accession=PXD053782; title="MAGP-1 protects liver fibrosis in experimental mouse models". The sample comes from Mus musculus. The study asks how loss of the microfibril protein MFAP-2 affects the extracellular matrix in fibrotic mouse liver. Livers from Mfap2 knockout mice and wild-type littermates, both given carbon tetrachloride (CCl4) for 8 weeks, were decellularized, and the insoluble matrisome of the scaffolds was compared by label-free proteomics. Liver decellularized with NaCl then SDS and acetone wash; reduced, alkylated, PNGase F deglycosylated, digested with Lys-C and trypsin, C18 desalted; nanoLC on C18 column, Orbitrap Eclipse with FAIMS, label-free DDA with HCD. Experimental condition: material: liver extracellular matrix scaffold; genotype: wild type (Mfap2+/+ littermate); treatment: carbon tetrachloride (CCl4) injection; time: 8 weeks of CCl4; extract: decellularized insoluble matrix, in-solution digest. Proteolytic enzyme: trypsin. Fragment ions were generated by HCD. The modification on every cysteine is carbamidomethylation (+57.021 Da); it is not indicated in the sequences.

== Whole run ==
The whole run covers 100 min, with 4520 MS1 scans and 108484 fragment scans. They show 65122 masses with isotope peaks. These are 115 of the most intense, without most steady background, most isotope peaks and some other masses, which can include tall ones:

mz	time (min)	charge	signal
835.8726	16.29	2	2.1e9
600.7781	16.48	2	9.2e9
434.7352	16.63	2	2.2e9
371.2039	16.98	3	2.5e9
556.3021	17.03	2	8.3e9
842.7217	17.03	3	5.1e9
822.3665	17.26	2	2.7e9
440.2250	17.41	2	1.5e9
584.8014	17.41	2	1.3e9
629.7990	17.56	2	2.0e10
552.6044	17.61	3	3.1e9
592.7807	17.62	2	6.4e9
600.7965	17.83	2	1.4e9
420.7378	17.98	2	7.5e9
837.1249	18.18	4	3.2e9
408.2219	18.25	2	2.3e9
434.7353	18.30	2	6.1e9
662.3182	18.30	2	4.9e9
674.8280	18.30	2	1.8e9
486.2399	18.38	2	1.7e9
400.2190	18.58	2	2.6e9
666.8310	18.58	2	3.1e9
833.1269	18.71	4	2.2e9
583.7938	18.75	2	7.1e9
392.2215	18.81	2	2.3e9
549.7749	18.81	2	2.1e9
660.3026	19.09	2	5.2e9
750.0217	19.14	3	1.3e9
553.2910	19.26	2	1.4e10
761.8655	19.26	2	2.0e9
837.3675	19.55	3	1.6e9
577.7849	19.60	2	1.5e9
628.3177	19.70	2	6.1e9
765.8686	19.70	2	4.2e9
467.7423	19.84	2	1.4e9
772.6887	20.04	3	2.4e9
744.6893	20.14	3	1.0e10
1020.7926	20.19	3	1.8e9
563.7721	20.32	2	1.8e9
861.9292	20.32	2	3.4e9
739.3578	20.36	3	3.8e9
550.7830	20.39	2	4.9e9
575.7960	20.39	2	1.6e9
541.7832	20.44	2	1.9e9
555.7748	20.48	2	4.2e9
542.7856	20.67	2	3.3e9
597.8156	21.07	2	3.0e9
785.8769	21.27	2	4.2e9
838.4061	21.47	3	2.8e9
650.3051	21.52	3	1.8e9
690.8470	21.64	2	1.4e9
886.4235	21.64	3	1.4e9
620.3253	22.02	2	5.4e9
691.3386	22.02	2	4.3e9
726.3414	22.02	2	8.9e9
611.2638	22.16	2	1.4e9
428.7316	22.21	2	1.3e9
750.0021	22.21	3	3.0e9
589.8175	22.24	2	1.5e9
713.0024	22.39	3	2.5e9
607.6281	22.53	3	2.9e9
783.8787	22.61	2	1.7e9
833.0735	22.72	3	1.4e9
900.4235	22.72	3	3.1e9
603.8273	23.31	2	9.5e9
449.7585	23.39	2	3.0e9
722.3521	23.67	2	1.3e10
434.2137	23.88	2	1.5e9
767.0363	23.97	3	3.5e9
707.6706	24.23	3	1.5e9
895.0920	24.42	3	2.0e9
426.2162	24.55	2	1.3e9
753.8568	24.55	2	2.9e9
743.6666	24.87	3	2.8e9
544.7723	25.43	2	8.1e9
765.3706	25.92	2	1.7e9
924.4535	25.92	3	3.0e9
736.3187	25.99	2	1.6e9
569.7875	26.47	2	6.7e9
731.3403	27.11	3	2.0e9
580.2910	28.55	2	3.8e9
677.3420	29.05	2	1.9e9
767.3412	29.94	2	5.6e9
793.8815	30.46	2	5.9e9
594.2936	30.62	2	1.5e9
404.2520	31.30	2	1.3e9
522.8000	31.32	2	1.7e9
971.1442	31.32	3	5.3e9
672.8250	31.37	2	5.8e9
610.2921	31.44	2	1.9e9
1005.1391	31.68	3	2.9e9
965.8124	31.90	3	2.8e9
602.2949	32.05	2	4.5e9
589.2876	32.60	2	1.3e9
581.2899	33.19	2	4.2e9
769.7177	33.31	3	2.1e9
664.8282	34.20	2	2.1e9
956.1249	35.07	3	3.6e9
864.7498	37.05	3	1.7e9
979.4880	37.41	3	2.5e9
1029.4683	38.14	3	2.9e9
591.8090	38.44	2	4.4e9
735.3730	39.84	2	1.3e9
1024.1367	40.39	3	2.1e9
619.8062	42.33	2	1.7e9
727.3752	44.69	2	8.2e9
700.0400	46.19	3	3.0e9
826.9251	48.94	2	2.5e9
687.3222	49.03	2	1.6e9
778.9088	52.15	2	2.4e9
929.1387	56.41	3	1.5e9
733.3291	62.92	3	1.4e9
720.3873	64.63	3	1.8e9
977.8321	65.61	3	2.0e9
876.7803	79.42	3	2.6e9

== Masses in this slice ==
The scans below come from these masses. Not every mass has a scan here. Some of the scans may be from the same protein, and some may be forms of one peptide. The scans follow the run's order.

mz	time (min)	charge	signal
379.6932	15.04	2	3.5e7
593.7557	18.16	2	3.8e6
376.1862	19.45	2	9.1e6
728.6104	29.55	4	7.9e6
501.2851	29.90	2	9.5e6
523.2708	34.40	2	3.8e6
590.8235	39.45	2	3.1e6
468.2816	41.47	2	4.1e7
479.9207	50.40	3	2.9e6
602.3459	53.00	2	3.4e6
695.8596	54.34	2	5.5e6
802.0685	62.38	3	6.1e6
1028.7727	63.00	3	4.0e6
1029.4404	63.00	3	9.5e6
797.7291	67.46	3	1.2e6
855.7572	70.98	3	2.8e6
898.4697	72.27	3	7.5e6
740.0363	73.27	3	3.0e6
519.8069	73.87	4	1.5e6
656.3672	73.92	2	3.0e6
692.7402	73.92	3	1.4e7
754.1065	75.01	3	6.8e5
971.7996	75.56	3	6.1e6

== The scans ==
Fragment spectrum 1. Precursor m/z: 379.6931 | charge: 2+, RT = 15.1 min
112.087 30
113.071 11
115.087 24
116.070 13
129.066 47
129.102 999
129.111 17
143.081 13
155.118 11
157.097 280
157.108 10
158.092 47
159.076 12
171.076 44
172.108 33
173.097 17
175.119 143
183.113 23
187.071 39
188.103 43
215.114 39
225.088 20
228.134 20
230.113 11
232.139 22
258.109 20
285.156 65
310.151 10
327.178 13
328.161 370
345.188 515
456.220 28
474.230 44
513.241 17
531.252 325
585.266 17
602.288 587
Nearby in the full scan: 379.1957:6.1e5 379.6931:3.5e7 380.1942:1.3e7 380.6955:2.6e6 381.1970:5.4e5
Fragment matches:
* 175.119 = y1 +R
* 474.230 = y4 +PDS
* 531.252 = y5 +G
* 228.134 = b2 +VQ
* 285.156 = b3 +G
* 157.108 = y1-H2O
* 158.092 = y1-NH3
* 456.220 = y4-H2O
* 513.241 = y5-H2O
* 112.087 = imm R-NH3
First choice: VQGPDSR
Probability correct: 0.65
From: Protein TANC1 (Tanc1, Q0VGY8), if the peptide is right

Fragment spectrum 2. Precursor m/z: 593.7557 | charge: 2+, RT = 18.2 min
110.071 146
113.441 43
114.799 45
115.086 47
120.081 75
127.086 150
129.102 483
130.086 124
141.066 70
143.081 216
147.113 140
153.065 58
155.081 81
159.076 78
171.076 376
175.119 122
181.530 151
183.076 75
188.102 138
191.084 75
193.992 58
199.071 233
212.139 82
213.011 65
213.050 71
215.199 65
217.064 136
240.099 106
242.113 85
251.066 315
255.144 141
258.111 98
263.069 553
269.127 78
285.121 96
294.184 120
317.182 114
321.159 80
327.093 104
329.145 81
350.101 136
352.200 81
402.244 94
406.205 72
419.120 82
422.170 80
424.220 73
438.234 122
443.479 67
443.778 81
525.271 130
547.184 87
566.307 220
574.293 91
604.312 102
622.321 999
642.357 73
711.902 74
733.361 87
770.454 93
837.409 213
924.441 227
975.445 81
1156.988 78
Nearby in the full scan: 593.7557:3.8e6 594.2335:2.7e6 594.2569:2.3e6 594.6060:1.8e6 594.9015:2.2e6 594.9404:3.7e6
Fragment matches:
* 147.113 = y1 +K
* 294.184 = y2 +F
* 438.234 = y4 +GS
* 525.271 = y5 +S
* 622.321 = y6 +P
* 837.409 = y8 +SQ
* 924.441 = y9 +S
* 263.069 = b2 +M(+15.99)D
* 350.101 = b3 +S
* 129.102 = y1-H2O
* 130.086 = y1-NH3
* 604.312 = y6-H2O
* 199.071 = b2-CH4SO
* 419.120 = b4-H2O
* 547.184 = b5-H2O
* 242.113 = internal PSG
* 329.145 = internal PSGS
* 120.081 = imm F
First choice: M(+15.99)DSSQPSGSFK
Probability correct: 0.99
From: L-serine dehydratase/L-threonine deaminase (Sds, Q8VBT2)

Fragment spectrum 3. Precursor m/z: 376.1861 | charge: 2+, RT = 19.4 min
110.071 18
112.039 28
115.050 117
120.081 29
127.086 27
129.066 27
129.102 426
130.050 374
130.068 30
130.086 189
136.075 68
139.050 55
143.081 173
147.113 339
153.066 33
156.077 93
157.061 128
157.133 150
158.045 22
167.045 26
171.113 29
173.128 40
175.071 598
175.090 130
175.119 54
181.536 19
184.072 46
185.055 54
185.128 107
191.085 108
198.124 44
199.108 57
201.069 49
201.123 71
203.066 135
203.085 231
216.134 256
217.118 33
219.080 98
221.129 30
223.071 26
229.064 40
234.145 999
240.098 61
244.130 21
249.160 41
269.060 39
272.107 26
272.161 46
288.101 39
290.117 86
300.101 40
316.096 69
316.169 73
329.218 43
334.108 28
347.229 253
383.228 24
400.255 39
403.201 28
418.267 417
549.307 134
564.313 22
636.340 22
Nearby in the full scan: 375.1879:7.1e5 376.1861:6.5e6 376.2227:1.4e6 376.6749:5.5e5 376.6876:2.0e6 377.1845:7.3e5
Fragment matches:
* 147.113 = y1 +K
* 234.145 = y2 +S
* 347.229 = y3 +L
* 418.267 = y4 +A
* 549.307 = y5 +M
* 636.340 = y6 +S
* 203.066 = b2 +DS
* 334.108 = b3 +M
* 129.102 = y1-H2O
* 130.086 = y1-NH3
* 216.134 = y2-H2O
* 217.118 = y2-NH3
* 329.218 = y3-H2O
* 400.255 = y4-H2O
* 201.123 = y4-NH3²⁺
* 185.055 = b2-H2O
* 316.096 = b3-H2O
* 175.071 = a2
* 157.133 = internal AL-CO
* 175.090 = internal MA-CO
* 185.128 = internal AL
* 191.085 = internal SM-CO
* 201.069 = internal SM-H2O
* 203.085 = internal MA
* 219.080 = internal SM
* 272.107 = internal SMA-H2O
* 272.161 = internal ALS
* 290.117 = internal SMA
* 316.169 = internal MAL
* 403.201 = internal SMAL
First choice: DSMALSK
Probability correct: 0.99
From: L-serine dehydratase/L-threonine deaminase (Sds, Q8VBT2)

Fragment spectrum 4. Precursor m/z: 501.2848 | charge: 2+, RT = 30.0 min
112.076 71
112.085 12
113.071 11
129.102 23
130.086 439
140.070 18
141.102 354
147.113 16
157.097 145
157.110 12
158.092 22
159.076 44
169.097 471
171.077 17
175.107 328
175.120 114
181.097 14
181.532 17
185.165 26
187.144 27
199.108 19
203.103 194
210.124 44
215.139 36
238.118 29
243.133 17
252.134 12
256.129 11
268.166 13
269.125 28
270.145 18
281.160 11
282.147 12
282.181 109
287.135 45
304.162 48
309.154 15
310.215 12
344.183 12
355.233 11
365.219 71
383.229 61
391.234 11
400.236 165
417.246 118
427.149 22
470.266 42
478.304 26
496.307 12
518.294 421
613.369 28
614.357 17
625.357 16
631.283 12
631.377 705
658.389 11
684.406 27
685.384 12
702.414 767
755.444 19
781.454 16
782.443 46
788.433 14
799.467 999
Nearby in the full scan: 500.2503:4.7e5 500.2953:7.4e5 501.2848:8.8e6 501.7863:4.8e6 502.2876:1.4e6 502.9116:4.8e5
Fragment matches:
* 175.120 = y1 +R
* 304.162 = y2 +E
* 417.246 = y3 +I
* 518.294 = y4 +T
* 631.377 = y5 +L
* 702.414 = y6 +A
* 799.467 = y7 +P
* 400.236 = y7²⁺
* 203.103 = b2 +TT
* 158.092 = y1-NH3
* 287.135 = y2-NH3
* 613.369 = y5-H2O
* 614.357 = y5-NH3
* 684.406 = y6-H2O
* 685.384 = y6-NH3
* 781.454 = y7-H2O
* 782.443 = y7-NH3
* 391.234 = y7-H2O²⁺
* 282.147 = b3-H2O
* 175.107 = a2
* 141.102 = internal PA-CO
* 169.097 = internal PA
* 181.097 = internal TP-H2O
* 187.144 = internal LT-CO
* 199.108 = internal TP
* 215.139 = internal LT
* 243.133 = internal IE
* 252.134 = internal TPA-H2O
* 270.145 = internal TPA
* 282.181 = internal PAL
* 344.183 = internal TIE
* 383.229 = internal TPAL
* 625.357 = internal PALTIE
First choice: TTPALTIER
Probability correct: 0.99
From: L-serine dehydratase/L-threonine deaminase (Sds, Q8VBT2)

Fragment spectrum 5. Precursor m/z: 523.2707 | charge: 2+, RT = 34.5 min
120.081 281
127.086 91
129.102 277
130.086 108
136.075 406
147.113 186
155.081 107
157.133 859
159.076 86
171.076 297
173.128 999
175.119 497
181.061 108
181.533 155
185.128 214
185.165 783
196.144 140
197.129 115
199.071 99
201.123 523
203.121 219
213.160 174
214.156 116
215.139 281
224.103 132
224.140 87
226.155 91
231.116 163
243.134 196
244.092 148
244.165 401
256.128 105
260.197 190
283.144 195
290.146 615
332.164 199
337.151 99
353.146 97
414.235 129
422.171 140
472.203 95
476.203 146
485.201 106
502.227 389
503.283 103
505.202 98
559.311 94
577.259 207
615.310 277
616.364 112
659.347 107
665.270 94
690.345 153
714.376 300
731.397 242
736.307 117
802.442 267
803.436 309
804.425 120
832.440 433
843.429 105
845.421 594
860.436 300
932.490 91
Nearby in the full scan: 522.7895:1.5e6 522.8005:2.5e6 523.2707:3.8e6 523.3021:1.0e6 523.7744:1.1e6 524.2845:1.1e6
Fragment matches:
* 175.119 = y1 +R
* 290.146 = y2 +D
* 502.227 = y4 +PD
* 615.310 = y5 +I
* 714.376 = y6 +V
* 845.421 = y7 +M
* 201.123 = b2 +TV
* 332.164 = b3 +M
* 485.201 = y4-NH3
* 173.128 = a2
First choice: TVMVIPDDR
Probability correct: 0.99
From: BRCA2 and CDKN1A-interacting protein (Bccip, Q9CWI3)

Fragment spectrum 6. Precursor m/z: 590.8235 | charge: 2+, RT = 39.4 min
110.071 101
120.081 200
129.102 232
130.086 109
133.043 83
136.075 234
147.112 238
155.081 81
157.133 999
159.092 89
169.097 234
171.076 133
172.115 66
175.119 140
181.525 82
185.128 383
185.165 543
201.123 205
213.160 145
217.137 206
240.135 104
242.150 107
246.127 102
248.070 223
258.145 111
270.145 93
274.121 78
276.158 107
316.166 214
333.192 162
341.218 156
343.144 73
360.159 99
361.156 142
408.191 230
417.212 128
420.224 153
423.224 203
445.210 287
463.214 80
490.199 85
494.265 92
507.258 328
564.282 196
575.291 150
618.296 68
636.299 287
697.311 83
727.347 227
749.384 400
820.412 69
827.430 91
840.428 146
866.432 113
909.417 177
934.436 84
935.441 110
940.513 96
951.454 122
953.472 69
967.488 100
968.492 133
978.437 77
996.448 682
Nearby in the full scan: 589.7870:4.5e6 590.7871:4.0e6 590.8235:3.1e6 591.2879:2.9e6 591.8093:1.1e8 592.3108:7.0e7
Fragment matches:
* 147.112 = y1 +K
* 408.191 = y3 +CT
* 507.258 = y4 +V
* 564.282 = y5 +G
* 727.347 = y6 +Y
* 840.428 = y7 +L
* 968.492 = y8 +Q
* 213.160 = b2 +LV
* 341.218 = b3 +Q
* 129.102 = y1-H2O
* 130.086 = y1-NH3
* 951.454 = y8-NH3
* 185.165 = a2
* 343.144 = internal VCT-H2O
* 361.156 = internal VCT
* 133.043 = imm C(cam)
* 136.075 = imm Y
First choice: LVQLYGVCTK
Probability correct: 0.99
From: Tyrosine-protein kinase BTK (Btk, P35991)

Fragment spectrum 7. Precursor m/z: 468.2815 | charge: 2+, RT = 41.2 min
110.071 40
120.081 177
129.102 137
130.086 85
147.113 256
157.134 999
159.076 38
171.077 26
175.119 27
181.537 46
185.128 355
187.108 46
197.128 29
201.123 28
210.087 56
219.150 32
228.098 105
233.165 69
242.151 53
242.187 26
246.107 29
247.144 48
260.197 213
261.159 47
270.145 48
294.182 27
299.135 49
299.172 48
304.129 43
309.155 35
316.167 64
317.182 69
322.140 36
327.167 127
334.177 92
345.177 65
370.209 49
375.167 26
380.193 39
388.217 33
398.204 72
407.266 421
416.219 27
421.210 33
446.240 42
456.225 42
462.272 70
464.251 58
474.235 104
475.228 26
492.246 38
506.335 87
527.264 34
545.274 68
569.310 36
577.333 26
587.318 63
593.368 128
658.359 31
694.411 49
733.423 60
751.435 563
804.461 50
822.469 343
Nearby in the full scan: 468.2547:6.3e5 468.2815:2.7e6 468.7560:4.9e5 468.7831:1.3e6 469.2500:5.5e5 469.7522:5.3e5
Fragment matches:
* 147.113 = y1 +K
* 260.197 = y2 +L
* 407.266 = y3 +F
* 506.335 = y4 +V
* 593.368 = y5 +S
* 694.411 = y6 +T
* 751.435 = y7 +G
* 822.469 = y8 +A
* 185.128 = b2 +LA
* 242.151 = b3 +G
* 129.102 = y1-H2O
* 130.086 = y1-NH3
* 242.187 = y2-H2O
* 733.423 = y7-H2O
* 804.461 = y8-H2O
* 658.359 = b7-H2O
* 157.134 = a2
* 159.076 = internal GT
* 187.108 = internal SV
* 219.150 = internal VF-CO
* 228.098 = internal GTS-H2O
* 233.165 = internal FL-CO
* 246.107 = internal GTS
* 247.144 = internal VF
* 261.159 = internal FL
* 316.167 = internal SVF-H2O
* 334.177 = internal SVF
* 345.177 = internal GTSV
* 120.081 = imm F
First choice: LAGTSVFLK
Probability correct: 0.99
From: L-serine dehydratase/L-threonine deaminase (Sds, Q8VBT2)

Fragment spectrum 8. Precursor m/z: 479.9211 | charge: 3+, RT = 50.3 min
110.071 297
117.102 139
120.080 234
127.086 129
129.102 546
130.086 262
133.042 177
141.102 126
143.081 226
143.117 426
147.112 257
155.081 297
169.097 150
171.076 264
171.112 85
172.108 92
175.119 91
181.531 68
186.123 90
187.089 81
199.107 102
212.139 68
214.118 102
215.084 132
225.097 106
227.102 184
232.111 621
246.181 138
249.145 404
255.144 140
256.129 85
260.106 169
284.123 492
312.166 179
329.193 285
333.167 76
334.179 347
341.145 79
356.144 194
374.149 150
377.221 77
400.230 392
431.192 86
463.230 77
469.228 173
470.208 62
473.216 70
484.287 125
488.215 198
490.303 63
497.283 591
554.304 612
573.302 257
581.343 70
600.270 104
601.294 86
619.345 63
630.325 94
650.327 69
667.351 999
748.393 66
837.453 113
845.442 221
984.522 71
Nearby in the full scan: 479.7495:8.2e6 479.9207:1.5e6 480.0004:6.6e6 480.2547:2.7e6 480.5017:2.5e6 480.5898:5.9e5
Fragment matches:
* 175.119 = y1 +R
* 400.230 = y3 +QP
* 497.283 = y4 +P
* 249.145 = y4²⁺
* 255.144 = y2-NH3
First choice: WSTAPGLVEPQPR
Probability correct: 0.90
From: High affinity cAMP-specific and IBMX-insensitive 3',5'-cyclic phosphodiesterase 8A (Pde8a, O88502)
Probably mixed in: VCVNVHSFKPEELMVK/4 at m/z 479.75, with y1 147.112, y2 246.181, b2 260.106, y3 377.221, b4 473.216, y4 490.303, y5 619.345, y6 748.393, y7 845.442

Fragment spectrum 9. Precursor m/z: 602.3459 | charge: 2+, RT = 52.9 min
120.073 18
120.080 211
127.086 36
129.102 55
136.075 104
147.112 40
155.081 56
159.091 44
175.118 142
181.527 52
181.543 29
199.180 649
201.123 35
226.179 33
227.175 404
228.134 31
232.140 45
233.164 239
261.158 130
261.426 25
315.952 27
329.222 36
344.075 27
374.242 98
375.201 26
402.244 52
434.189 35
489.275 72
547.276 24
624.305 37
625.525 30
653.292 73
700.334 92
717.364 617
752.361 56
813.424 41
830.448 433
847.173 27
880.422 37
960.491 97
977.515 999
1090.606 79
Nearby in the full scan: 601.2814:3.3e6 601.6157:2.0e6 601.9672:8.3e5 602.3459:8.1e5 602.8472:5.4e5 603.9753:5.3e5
Fragment matches:
* 175.118 = y1 +R
* 402.244 = y4 +GGL
* 489.275 = y5 +S
* 717.364 = y7 +NN
* 830.448 = y8 +L
* 977.515 = y9 +F
* 1090.606 = y10 +I
* 227.175 = b2 +II
* 374.242 = b3 +F
* 700.334 = y7-NH3
* 813.424 = y8-NH3
* 960.491 = y9-NH3
* 199.180 = a2
* 228.134 = internal LN
* 233.164 = internal IF-CO
* 261.158 = internal IF
* 375.201 = internal FLN
* 120.080 = imm F
First choice: IIFLNNSGGLR
Probability correct: 0.99
From: N-acetylglutamate synthase, mitochondrial (Nags, Q8R4H7)

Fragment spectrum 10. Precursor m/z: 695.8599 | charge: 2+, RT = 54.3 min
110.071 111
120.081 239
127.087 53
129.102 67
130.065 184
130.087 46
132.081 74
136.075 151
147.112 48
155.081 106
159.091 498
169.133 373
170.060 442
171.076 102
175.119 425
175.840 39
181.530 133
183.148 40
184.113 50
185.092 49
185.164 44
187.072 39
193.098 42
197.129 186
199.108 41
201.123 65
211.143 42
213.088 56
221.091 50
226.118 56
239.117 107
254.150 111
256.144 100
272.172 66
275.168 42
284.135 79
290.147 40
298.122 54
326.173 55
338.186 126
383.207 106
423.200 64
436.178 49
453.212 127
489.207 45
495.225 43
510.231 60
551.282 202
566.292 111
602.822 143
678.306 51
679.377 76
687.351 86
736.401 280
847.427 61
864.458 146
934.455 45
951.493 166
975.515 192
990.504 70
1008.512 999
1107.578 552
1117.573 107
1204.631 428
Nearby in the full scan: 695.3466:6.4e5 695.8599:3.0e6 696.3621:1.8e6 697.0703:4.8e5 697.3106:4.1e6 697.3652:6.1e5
Fragment matches:
* 175.119 = y1 +R
* 290.147 = y2 +D
* 453.212 = y3 +Y
* 566.292 = y4 +L
* 679.377 = y5 +L
* 736.401 = y6 +G
* 864.458 = y7 +Q
* 951.493 = y8 +S
* 1008.512 = y9 +G
* 1107.578 = y10 +V
* 1204.631 = y11 +P
* 602.822 = y11²⁺
* 284.135 = b2 +WP
* 383.207 = b3 +V
* 436.178 = y3-NH3
* 847.427 = y7-NH3
* 934.455 = y8-NH3
* 990.504 = y9-H2O
* 256.144 = a2
* 687.351 = precursor-NH3²⁺
* 169.133 = internal PV-CO
* 197.129 = internal PV
* 254.150 = internal PVG
* 136.075 = imm Y
* 159.091 = imm W
First choice: WPVGSQGLLYDR
Probability correct: 0.99
From: Molybdenum cofactor sulfurase (Mocos, Q14CH1)

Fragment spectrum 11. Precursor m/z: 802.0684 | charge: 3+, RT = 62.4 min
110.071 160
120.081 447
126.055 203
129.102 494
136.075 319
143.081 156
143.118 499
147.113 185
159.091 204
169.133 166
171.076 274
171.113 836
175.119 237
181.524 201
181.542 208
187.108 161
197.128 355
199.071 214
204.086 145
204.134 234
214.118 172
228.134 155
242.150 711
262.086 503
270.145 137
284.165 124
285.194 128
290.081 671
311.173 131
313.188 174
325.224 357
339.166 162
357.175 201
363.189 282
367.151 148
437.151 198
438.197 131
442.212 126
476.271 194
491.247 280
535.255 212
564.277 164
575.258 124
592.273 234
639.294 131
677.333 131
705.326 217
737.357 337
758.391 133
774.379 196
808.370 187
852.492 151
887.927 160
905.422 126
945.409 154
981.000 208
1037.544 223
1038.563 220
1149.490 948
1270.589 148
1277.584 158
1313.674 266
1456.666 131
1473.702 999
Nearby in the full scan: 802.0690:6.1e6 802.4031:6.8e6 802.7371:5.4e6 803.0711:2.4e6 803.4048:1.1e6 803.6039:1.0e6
Fragment matches:
* 147.113 = y1 +K
* 204.134 = y2 +G
* 491.247 = y5 +SAE
* 677.333 = y6 +W
* 339.166 = y6²⁺
* 808.370 = y7 +M
* 1149.490 = y10 +PED
* 1277.584 = y11 +K
* 639.294 = y11²⁺
* 1473.702 = y13 +PV
* 737.357 = y13²⁺
* 887.927 = y16²⁺ +TSI
* 981.000 = y18²⁺ +SV
* 171.113 = b2 +VA
* 242.150 = b3 +A
* 313.188 = b4 +A
* 129.102 = y1-H2O
* 187.108 = y2-NH3
* 1456.666 = y13-NH3
* 143.118 = a2
* 285.194 = a4
* 143.081 = internal AA
* 169.133 = internal PV-CO
* 197.128 = internal PV
* 214.118 = internal AAA
* 325.224 = internal PVK
* 159.091 = imm W
First choice: VAAAMSVTSIPVKPEDMWSAEGK
Probability correct: 0.99
From: Molybdenum cofactor sulfurase (Mocos, Q14CH1)

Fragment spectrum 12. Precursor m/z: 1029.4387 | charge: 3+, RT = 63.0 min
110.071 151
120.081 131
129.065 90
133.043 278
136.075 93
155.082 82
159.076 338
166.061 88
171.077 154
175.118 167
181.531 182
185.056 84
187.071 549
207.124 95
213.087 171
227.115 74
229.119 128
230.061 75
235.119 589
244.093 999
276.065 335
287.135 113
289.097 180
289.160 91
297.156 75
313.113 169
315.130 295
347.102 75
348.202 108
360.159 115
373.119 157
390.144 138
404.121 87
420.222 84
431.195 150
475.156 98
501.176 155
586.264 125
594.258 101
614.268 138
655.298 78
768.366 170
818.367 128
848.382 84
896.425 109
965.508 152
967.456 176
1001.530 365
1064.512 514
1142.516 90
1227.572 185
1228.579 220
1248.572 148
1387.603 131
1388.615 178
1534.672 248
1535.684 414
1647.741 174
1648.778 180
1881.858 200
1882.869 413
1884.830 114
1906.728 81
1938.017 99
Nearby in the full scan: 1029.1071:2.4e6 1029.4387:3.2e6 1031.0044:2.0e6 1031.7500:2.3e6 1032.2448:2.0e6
Fragment matches:
* 175.118 = y1 +R
* 420.222 = y4 +SGT
* 768.366 = y7 +SNF
* 896.425 = y8 +Q
* 967.456 = y9 +A
* 1064.512 = y10 +P
* 1227.572 = y11 +Y
* 1387.603 = y12 +C
* 1534.672 = y13 +F
* 1647.741 = y14 +L
* 1881.858 = y16 +PH
* 1142.516 = y19²⁺ +CQ(+0.98)L
* 1248.572 = y21²⁺ +PD
* 187.071 = b2 +DA
* 244.093 = b3 +G
* 315.130 = b4 +A
* 475.156 = b5 +C
* 159.076 = a2
* 287.135 = a4
* 129.065 = internal AG
* 207.124 = internal PH-CO
* 213.087 = internal DP
* 235.119 = internal PH
* 276.065 = internal CD
* 289.097 = internal GAC
* 297.156 = internal PAQ
* 347.102 = internal ACD
* 348.202 = internal LPH
* 373.119 = internal CDP
* 404.121 = internal GACD
* 655.298 = internal PHLFC
* 818.367 = internal PHLFCY
* 110.071 = imm H
* 120.081 = imm F
* 133.043 = imm C(cam)
* 136.075 = imm Y
* 1228.579 = y11 M+1
* 1388.615 = y12 M+1
* 1535.684 = y13 M+1
* 1882.869 = y16 M+1
First choice: DAGACDPDCQ(+0.98)LPHLFCYPAQSNFSGTR via the M+1 peak
Probability correct: 0.75
Could also be: DAGACDPDCQLPHLFCYPAQSNFSGTR via the M+2 peak [0.15]
From: Molybdenum cofactor sulfurase (Mocos, Q14CH1)

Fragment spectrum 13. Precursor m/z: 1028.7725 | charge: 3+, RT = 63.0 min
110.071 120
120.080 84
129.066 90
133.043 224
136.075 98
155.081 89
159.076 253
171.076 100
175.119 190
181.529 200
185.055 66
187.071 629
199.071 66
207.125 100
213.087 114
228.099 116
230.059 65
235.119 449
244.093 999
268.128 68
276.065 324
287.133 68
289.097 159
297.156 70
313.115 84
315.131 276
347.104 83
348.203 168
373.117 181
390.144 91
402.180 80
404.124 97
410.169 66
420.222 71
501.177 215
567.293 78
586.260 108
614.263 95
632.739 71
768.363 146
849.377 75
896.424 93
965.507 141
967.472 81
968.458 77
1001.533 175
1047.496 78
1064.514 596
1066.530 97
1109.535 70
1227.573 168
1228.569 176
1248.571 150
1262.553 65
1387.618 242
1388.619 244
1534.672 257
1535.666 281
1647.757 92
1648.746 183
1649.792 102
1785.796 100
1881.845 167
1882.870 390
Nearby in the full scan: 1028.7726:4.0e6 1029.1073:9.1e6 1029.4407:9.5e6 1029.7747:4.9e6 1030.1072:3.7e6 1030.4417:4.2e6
Fragment matches:
* 175.119 = y1 +R
* 420.222 = y4 +SGT
* 567.293 = y5 +F
* 768.363 = y7 +SN
* 896.424 = y8 +Q
* 967.472 = y9 +A
* 1064.514 = y10 +P
* 1227.573 = y11 +Y
* 1387.618 = y12 +C
* 1534.672 = y13 +F
* 1647.757 = y14 +L
* 1881.845 = y16 +PH
* 187.071 = b2 +DA
* 244.093 = b3 +G
* 315.131 = b4 +A
* 1047.496 = y10-NH3
* 159.076 = a2
* 287.133 = a4
* 129.066 = internal AG
* 207.125 = internal PH-CO
* 213.087 = internal DP
* 235.119 = internal PH
* 276.065 = internal CD
* 289.097 = internal CQ
* 297.156 = internal PAQ
* 347.104 = internal ACD
* 348.203 = internal LPH
* 373.117 = internal CDP
* 402.180 = internal CQL
* 404.124 = internal DCQ
* 501.177 = internal PDCQ
* 614.263 = internal PDCQL
* 110.071 = imm H
* 120.080 = imm F
* 133.043 = imm C(cam)
* 136.075 = imm Y
* 1228.569 = y11 M+1
* 1388.619 = y12 M+1
* 1535.666 = y13 M+1
First choice: DAGACDPDCQLPHLFCYPAQSNFSGTR
Probability correct: 0.99
From: Molybdenum cofactor sulfurase (Mocos, Q14CH1)

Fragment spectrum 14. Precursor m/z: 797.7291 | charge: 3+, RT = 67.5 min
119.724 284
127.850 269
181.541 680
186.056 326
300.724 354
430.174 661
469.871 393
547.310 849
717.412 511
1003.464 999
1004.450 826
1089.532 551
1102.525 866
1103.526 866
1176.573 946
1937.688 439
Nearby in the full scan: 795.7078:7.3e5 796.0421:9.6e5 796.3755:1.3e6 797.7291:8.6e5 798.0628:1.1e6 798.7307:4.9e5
Fragment matches:
* 547.310 = y5
* 717.412 = y7 +AV
* 1089.532 = y10 +DQE
* 1176.573 = y11 +S
* 430.174 = b3 +YEH
* 1003.464 = b8
* 1102.525 = b9 +V
* 1103.526 = b9 M+1
First choice: YEHPIFSEVISDQEAVSALEK
Probability correct: 0.90
From: L-serine dehydratase/L-threonine deaminase (Sds, Q8VBT2)

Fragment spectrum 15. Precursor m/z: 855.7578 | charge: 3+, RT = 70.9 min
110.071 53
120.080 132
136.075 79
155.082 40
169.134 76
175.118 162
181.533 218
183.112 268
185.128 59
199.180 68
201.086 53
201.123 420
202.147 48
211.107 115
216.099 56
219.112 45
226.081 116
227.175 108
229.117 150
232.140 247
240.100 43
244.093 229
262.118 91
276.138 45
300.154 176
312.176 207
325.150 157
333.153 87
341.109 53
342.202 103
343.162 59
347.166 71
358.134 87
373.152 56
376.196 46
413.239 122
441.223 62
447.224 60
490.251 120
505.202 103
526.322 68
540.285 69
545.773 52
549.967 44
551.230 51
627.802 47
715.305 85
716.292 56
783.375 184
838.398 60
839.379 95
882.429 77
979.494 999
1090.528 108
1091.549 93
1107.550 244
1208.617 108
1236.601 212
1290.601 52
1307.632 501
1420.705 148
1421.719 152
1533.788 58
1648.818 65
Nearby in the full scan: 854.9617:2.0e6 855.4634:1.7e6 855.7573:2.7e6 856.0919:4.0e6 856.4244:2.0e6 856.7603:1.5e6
Fragment matches:
* 175.118 = y1 +R
* 312.176 = y2 +H
* 441.223 = y3 +E
* 540.285 = y4 +V
* 783.375 = y6 +NE
* 882.429 = y7 +V
* 979.494 = y8 +P
* 490.251 = y8²⁺
* 1107.550 = y9 +Q
* 1236.601 = y10 +Q(+0.98)
* 1307.632 = y11 +A
* 1420.705 = y12 +I
* 1533.788 = y13 +L
* 1648.818 = y14 +D
* 229.117 = b2 +EV
* 343.162 = b3 +N
* 1090.528 = y9-NH3
* 545.773 = y9-NH3²⁺
* 1290.601 = y11-NH3
* 211.107 = b2-H2O
* 325.150 = b3-H2O
* 715.305 = b6-H2O
* 716.292 = b6-NH3
* 201.123 = a2
* 185.128 = internal AI
* 199.180 = internal LI-CO
* 201.086 = internal AQ(+0.98)
* 216.099 = internal NE-CO
* 219.112 = internal FA
* 226.081 = internal NE-H2O
* 227.175 = internal LI
* 244.093 = internal NE
* 262.118 = internal NF
* 300.154 = internal AID
* 333.153 = internal NFA
* 342.202 = internal IDL
* 358.134 = internal NEN
* 413.239 = internal AIDL
* 447.224 = internal FAID
* 505.202 = internal NENF
* 110.071 = imm H
* 120.080 = imm F
* 1421.719 = y12 M+1
First choice: EVNENFAIDLIAQ(+0.98)QPVNEVEHR
Probability correct: 0.98
From: NADH dehydrogenase [ubiquinone] iron-sulfur protein 6, mitochondrial (Ndufs6, P52503)

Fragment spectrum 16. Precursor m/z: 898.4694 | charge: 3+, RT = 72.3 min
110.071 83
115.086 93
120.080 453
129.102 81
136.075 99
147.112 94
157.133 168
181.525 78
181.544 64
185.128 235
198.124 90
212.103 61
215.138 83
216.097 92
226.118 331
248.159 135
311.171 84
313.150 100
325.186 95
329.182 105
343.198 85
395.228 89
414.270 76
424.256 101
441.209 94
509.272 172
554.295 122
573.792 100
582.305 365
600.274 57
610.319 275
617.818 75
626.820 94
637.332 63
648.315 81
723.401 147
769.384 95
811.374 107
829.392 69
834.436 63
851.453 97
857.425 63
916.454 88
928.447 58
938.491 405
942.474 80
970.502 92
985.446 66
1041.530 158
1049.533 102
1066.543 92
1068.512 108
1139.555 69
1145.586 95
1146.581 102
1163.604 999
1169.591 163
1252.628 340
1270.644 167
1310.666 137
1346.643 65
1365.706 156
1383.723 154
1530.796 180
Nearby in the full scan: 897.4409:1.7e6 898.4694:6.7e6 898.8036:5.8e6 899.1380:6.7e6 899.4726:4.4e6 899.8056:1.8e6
Fragment matches:
* 147.112 = y1 +K
* 248.159 = y2 +T
* 395.228 = y3 +F
* 509.272 = y4 +N
* 610.319 = y5 +T
* 723.401 = y6 +L
* 851.453 = y7 +Q
* 938.491 = y8 +S
* 1066.543 = y9 +Q
* 1163.604 = y10 +P
* 582.305 = y10²⁺
* 1310.666 = y11 +F
* 185.128 = b2 +LA
* 343.198 = b4 +GT
* 970.502 = b9
* 1041.530 = b10 +A
* 1169.591 = b12 +GA
* 1270.644 = b13 +T
* 1383.723 = b14 +L
* 1530.796 = b15 +F
* 129.102 = y1-H2O
* 834.436 = y7-NH3
* 1049.533 = y9-NH3
* 1145.586 = y10-H2O
* 1146.581 = y10-NH3
* 573.792 = y10-NH3²⁺
* 325.186 = b4-H2O
* 424.256 = b5-H2O
* 1252.628 = b13-H2O
* 626.820 = b13-H2O²⁺
* 1365.706 = b14-H2O
* 157.133 = a2
* 198.124 = internal PQ-CO
* 215.138 = internal TL
* 216.097 = internal QS
* 226.118 = internal PQ
* 311.171 = internal SQL-H2O
* 313.150 = internal PQS
* 329.182 = internal SQL
* 441.209 = internal PQSQ
* 554.295 = internal PQSQL
* 110.071 = imm H
* 120.080 = imm F
* 136.075 = imm Y
First choice: LAGTVYLDHAGATLFPQSQLTNFTK
Probability correct: 0.99
From: Molybdenum cofactor sulfurase (Mocos, Q14CH1)

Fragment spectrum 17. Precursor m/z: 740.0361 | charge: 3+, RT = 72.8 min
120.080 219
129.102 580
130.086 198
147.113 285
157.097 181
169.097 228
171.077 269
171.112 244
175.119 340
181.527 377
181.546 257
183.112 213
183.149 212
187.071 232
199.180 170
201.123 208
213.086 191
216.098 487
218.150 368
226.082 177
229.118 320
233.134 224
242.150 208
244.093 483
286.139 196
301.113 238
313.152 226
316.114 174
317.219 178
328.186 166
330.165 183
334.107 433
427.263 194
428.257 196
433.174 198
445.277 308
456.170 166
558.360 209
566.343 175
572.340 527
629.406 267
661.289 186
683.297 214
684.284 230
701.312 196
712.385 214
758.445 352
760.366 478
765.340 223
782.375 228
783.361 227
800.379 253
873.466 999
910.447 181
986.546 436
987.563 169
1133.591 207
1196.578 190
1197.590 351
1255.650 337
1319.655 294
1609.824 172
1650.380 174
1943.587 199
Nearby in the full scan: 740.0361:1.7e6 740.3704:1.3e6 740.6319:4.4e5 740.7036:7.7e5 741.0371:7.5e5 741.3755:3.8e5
Fragment matches:
* 147.113 = y1 +K
* 218.150 = y2 +A
* 317.219 = y3 +V
* 445.277 = y4 +Q
* 558.360 = y5 +I
* 629.406 = y6 +A
* 758.445 = y7 +E
* 873.466 = y8 +D
* 986.546 = y9 +L
* 1133.591 = y10 +M(+15.99)
* 1319.655 = y12 +GE
* 244.093 = b2 +NE
* 301.113 = b3 +G
* 701.312 = b7
* 800.379 = b8 +V
* 129.102 = y1-H2O
* 130.086 = y1-NH3
* 201.123 = y2-NH3
* 427.263 = y4-H2O
* 428.257 = y4-NH3
* 1255.650 = y12-CH4SO
* 226.082 = b2-H2O
* 456.170 = b5-NH3
* 683.297 = b7-H2O
* 684.284 = b7-NH3
* 782.375 = b8-H2O
* 783.361 = b8-NH3
* 216.098 = a2
* 157.097 = internal VG
* 171.112 = internal VA
* 187.071 = internal EG
* 229.118 = internal VE
* 242.150 = internal IQ
* 286.139 = internal VGE
* 316.114 = internal DEA
* 328.186 = internal VEV
* 330.165 = internal TVE
* 334.107 = internal GEM(+15.99)
* 433.174 = internal VGEM(+15.99)
First choice: NEGATVEVVGEM(+15.99)LDEAIQVAK
Probability correct: 0.99
From: L-serine dehydratase/L-threonine deaminase (Sds, Q8VBT2)

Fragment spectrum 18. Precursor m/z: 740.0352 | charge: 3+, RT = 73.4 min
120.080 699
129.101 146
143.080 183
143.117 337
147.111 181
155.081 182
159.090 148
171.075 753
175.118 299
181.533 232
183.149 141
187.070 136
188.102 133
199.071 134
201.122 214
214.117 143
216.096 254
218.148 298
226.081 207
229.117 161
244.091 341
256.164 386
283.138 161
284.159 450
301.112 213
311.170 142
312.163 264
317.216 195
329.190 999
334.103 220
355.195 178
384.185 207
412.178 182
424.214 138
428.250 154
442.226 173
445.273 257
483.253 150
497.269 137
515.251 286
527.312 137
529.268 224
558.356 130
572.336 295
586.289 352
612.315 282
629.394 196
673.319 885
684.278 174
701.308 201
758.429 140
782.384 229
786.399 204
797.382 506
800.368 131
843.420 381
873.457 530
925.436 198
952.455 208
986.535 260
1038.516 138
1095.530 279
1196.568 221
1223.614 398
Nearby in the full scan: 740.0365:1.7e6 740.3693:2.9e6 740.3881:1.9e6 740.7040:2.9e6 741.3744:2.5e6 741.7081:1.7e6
Same precursor as scan 17. The peaks in common include scan 17's y2, y3, y4, y5, y6, y7, y8 and y9.
Fragment matches:
* 147.111 = y1 +K
* 218.148 = y2 +A
* 317.216 = y3 +V
* 445.273 = y4 +Q
* 558.356 = y5 +I
* 629.394 = y6 +A
* 758.429 = y7 +E
* 873.457 = y8 +D
* 986.535 = y9 +L
* 244.091 = b2 +NE
* 301.112 = b3 +G
* 701.308 = b7
* 800.368 = b8 +V
* 129.101 = y1-H2O
* 201.122 = y2-NH3
* 428.250 = y4-NH3
* 226.081 = b2-H2O
* 684.278 = b7-NH3
* 216.096 = a2
* 256.164 = internal VVG
* 334.103 = internal GEM(+15.99)
* 442.226 = internal EAIQ
First choice: NEGATVEVVGEM(+15.99)LDEAIQVAK
Probability correct: 0.99
From: L-serine dehydratase/L-threonine deaminase (Sds, Q8VBT2)

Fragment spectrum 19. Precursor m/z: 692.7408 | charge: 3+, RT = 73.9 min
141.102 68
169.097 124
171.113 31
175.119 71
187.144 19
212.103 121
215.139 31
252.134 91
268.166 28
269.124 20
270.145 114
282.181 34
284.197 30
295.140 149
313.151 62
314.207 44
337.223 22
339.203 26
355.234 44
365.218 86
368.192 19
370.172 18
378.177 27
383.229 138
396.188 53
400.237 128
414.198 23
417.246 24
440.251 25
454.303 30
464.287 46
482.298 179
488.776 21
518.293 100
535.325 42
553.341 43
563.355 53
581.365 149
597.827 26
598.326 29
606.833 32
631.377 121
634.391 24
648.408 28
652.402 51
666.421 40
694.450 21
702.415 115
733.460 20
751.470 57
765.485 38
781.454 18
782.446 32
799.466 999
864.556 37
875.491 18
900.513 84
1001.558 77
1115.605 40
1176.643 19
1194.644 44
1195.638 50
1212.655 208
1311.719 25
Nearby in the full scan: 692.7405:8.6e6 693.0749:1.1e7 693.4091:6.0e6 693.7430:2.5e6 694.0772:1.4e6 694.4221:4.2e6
Against scan 4, the neutral mass is about 1074.65 Da heavier. The peaks in common include that scan's y1, y3, y4, y5, y6, y7 and y7²⁺.
Fragment matches:
* 175.119 = y1 +R
* 417.246 = y3 +IE
* 518.293 = y4 +T
* 631.377 = y5 +L
* 702.415 = y6 +A
* 799.466 = y7 +P
* 400.237 = y7²⁺
* 900.513 = y8 +T
* 1001.558 = y9 +T
* 1115.605 = y10 +N
* 1212.655 = y11 +P
* 606.833 = y11²⁺
* 1311.719 = y12 +V
* 171.113 = b2 +LG
* 284.197 = b3 +I
* 666.421 = b7
* 765.485 = b8 +V
* 864.556 = b9 +V
* 781.454 = y7-H2O
* 782.446 = y7-NH3
* 1194.644 = y11-H2O
* 1195.638 = y11-NH3
* 597.827 = y11-H2O²⁺
* 535.325 = b6-H2O
* 648.408 = b7-H2O
* 141.102 = internal PA-CO
* 169.097 = internal PA
* 187.144 = internal TI-CO
* 212.103 = internal PN
* 215.139 = internal TI
* 252.134 = internal PAT-H2O
* 268.166 = internal GIP
* 270.145 = internal PAT
* 282.181 = internal IPA
* 295.140 = internal PNT-H2O
* 313.151 = internal PNT
* 314.207 = internal TIV
* 339.203 = internal GIPA
* 383.229 = internal IPAT
* 414.198 = internal PNTT
* 482.298 = internal PATIV
* 581.365 = internal PATIVV
* 598.326 = y11-H2O²⁺ M+1
First choice: LGIPATIVVPNTTPALTIER
Probability correct: 0.95
From: L-serine dehydratase/L-threonine deaminase (Sds, Q8VBT2)

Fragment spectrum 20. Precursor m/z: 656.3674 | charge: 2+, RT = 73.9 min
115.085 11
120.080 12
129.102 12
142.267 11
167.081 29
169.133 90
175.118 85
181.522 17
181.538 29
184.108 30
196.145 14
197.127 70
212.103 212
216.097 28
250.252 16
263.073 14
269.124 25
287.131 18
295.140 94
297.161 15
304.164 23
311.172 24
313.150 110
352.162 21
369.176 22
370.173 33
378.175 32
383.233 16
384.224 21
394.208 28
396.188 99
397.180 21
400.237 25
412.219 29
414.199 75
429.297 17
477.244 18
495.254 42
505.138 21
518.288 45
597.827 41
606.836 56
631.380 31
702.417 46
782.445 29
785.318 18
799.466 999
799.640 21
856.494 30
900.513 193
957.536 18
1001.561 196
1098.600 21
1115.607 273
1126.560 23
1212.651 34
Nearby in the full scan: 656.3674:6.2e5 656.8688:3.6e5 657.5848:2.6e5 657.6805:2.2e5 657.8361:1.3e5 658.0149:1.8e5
Against scan 4, this peptide measures about 310.17 Da heavier. The peaks in common include scan 4's y1, y2, y4, y5, y6, y7 and y7²⁺.
Fragment matches:
* 175.118 = y1 +R
* 304.164 = y2 +E
* 518.288 = y4 +TI
* 631.380 = y5 +L
* 702.417 = y6 +A
* 799.466 = y7 +P
* 400.237 = y7²⁺
* 900.513 = y8 +T
* 1001.561 = y9 +T
* 1115.607 = y10 +N
* 1212.651 = y11 +P
* 606.836 = y11²⁺
* 197.127 = b2 +VP
* 311.172 = b3 +N
* 412.219 = b4 +T
* 287.131 = y2-NH3
* 782.445 = y7-NH3
* 597.827 = y11-H2O²⁺
* 394.208 = b4-H2O
* 495.254 = b5-H2O
* 169.133 = a2
* 384.224 = a4
* 184.108 = internal PN-CO
* 212.103 = internal PN
* 216.097 = internal NT
* 295.140 = internal PNT-H2O
* 313.150 = internal PNT
* 414.199 = internal PNTT
First choice: VPNTTPALTIER
Probability correct: 0.99
From: L-serine dehydratase/L-threonine deaminase (Sds, Q8VBT2)

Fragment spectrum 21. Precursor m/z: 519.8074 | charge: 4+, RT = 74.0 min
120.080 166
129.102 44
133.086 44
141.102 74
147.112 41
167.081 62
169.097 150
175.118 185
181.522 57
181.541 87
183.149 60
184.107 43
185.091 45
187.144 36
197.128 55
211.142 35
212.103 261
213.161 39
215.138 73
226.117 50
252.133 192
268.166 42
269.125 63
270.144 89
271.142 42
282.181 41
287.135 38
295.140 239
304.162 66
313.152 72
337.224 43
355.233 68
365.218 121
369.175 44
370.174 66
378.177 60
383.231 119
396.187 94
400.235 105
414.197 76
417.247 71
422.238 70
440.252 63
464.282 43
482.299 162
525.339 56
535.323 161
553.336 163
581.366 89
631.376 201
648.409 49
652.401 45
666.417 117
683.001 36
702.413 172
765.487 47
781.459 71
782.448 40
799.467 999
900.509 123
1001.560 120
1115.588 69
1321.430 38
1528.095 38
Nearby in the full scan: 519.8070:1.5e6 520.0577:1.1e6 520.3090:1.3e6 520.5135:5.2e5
The same neutral mass as scan 19, at another charge and at about the same time. The peaks in common include that scan's y3, y5, y6, y7, y7²⁺, y8, y9 and y10.
Fragment matches:
* 175.118 = y1 +R
* 304.162 = y2 +E
* 417.247 = y3 +I
* 631.376 = y5 +LT
* 702.413 = y6 +A
* 799.467 = y7 +P
* 400.235 = y7²⁺
* 900.509 = y8 +T
* 1001.560 = y9 +T
* 1115.588 = y10 +N
* 553.336 = b6
* 666.417 = b7 +I
* 765.487 = b8 +V
* 287.135 = y2-NH3
* 781.459 = y7-H2O
* 782.448 = y7-NH3
* 535.323 = b6-H2O
* 648.409 = b7-H2O
* 525.339 = a6
* 141.102 = internal PA-CO
* 169.097 = internal PA
* 183.149 = internal IP-CO
* 184.107 = internal PN-CO
* 187.144 = internal TI-CO
* 197.128 = internal VP
* 211.142 = internal IP
* 212.103 = internal PN
* 213.161 = internal IV
* 215.138 = internal TI
* 252.133 = internal PAT-H2O
* 268.166 = internal GIP
* 270.144 = internal PAT
* 282.181 = internal IPA
* 295.140 = internal PNT-H2O
* 313.152 = internal PNT
* 383.231 = internal IPAT
* 414.197 = internal PNTT
* 482.299 = internal PATIV
* 581.366 = internal PATIVV
First choice: LGIPATIVVPNTTPALTIER
Probability correct: 0.98
From: L-serine dehydratase/L-threonine deaminase (Sds, Q8VBT2)

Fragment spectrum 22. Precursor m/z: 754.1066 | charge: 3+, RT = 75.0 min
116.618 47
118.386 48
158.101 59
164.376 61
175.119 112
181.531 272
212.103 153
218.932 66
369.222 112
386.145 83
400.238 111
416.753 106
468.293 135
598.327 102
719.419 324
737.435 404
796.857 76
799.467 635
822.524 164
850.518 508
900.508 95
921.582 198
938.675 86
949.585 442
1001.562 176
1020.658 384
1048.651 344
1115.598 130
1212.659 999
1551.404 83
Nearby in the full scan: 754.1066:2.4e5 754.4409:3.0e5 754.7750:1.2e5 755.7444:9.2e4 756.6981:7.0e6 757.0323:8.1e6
Relative to scan 19, the neutral mass is about 184.10 Da heavier. Recurring here: scan 19's y1, y7, y7²⁺, y8, y9, y10 and y11. Moved by the same mass: that scan's b3 to 468.293 (b4 here), b7 to 850.518 (b8 here), b8 to 949.585 (b9 here), b9 to 1048.651 (b10 here).
Fragment matches:
* 175.119 = y1 +R
* 799.467 = y7
* 400.238 = y7²⁺
* 900.508 = y8 +T
* 1001.562 = y9 +T
* 1115.598 = y10 +N
* 1212.659 = y11 +P
* 468.293 = b4
* 737.435 = b7 +PAT
* 369.222 = b7²⁺
* 850.518 = b8 +I
* 949.585 = b9 +V
* 1048.651 = b10 +V
* 598.327 = y11-NH3²⁺
* 719.419 = b7-H2O
* 416.753 = b8-H2O²⁺
* 822.524 = a8
* 1020.658 = a10
* 212.103 = internal PN
First choice: (+27.99)-RLGIPATIVVPNTTPALTIER
Probability correct: 0.85
From: L-serine dehydratase/L-threonine deaminase (Sds, Q8VBT2)

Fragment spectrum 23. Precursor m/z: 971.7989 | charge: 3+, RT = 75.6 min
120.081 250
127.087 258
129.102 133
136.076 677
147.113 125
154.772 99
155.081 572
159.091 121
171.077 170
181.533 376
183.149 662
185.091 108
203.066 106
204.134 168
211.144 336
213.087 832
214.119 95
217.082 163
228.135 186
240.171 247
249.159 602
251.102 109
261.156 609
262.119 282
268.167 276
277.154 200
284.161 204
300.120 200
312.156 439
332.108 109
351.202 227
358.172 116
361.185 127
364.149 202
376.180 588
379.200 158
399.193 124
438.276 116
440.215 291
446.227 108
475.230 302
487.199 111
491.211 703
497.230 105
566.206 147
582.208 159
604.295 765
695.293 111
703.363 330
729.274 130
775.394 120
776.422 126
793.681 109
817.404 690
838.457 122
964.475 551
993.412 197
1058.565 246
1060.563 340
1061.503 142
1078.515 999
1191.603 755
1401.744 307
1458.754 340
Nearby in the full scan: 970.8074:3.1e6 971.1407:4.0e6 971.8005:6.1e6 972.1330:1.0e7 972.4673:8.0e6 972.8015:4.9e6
Fragment matches:
* 147.113 = y1 +K
* 204.134 = y2 +G
* 261.156 = y3 +G
* 376.180 = y4 +D
* 491.211 = y5 +D
* 604.295 = y6 +L
* 703.363 = y7 +V
* 817.404 = y8 +N
* 964.475 = y9 +F
* 1078.515 = y10 +N
* 1191.603 = y11 +I
* 1401.744 = y13 +PI
* 1458.754 = y14 +G
* 277.154 = b2 +IY
* 695.293 = b6
* 129.102 = y1-H2O
* 358.172 = y4-H2O
* 1061.503 = y10-NH3
* 249.159 = a2
* 127.087 = internal GP-CO
* 155.081 = internal GP
* 183.149 = internal PI-CO
* 185.091 = internal SP
* 203.066 = internal SD
* 211.144 = internal PI
* 213.087 = internal PD
* 214.119 = internal NV
* 217.082 = internal SE
* 228.135 = internal VQ
* 251.102 = internal YS
* 262.119 = internal NF
* 268.167 = internal GPI
* 300.120 = internal SPD
* 312.156 = internal PDV
* 332.108 = internal DSE
* 361.185 = internal FNV
* 364.149 = internal SEF
* 440.215 = internal PDVQ
* 475.230 = internal NFNV
* 120.081 = imm F
* 136.076 = imm Y
First choice: IYSDSEFSSPDVQGPIINFNVLDDGGK
Probability correct: 0.99
From: Molybdenum cofactor sulfurase (Mocos, Q14CH1)

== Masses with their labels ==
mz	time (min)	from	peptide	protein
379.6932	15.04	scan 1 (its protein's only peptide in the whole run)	VQGPDSR (uncertain)	Tanc1, if the peptide is right (rests on one peptide)
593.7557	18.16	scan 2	M(+15.99)DSSQPSGSFK	Sds
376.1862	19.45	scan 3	DSMALSK	Sds
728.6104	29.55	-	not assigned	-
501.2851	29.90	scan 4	TTPALTIER	Sds
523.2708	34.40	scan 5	TVMVIPDDR	Bccip
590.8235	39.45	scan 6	LVQLYGVCTK	Btk
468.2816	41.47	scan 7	LAGTSVFLK	Sds
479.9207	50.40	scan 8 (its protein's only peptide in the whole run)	WSTAPGLVEPQPR	Pde8a (rests on one peptide)
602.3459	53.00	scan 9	IIFLNNSGGLR	Nags
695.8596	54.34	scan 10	WPVGSQGLLYDR	Mocos
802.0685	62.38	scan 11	VAAAMSVTSIPVKPEDMWSAEGK	Mocos
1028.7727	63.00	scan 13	DAGACDPDCQLPHLFCYPAQSNFSGTR	Mocos
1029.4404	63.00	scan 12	DAGACDPDCQ(+0.98)LPHLFCYPAQSNFSGTR via the M+1 peak (uncertain)	Mocos
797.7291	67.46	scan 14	YEHPIFSEVISDQEAVSALEK	Sds
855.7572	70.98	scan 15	EVNENFAIDLIAQ(+0.98)QPVNEVEHR	Ndufs6
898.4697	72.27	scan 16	LAGTVYLDHAGATLFPQSQLTNFTK	Mocos
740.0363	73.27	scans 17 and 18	NEGATVEVVGEM(+15.99)LDEAIQVAK	Sds
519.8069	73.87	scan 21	LGIPATIVVPNTTPALTIER	Sds
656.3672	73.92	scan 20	VPNTTPALTIER	Sds
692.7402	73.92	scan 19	LGIPATIVVPNTTPALTIER	Sds
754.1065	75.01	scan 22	(+27.99)-RLGIPATIVVPNTTPALTIER	Sds
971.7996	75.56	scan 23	IYSDSEFSSPDVQGPIINFNVLDDGGK	Mocos

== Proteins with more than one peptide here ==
- Scans 2, 3, 4, 7, 14, 17, 18, 19, 20, 21 and 22: 9 peptides of L-serine dehydratase/L-threonine deaminase (Sds, Q8VBT2). These scans cover residues 15-41, 78-98, 101-121 and 237-257 of its 327 residues.
- Scans 10, 11, 12, 13, 16 and 23: 5 peptides of Molybdenum cofactor sulfurase (Mocos, Q14CH1). These scans cover residues 46-70, 161-210, 374-400 and 591-602 of its 862 residues.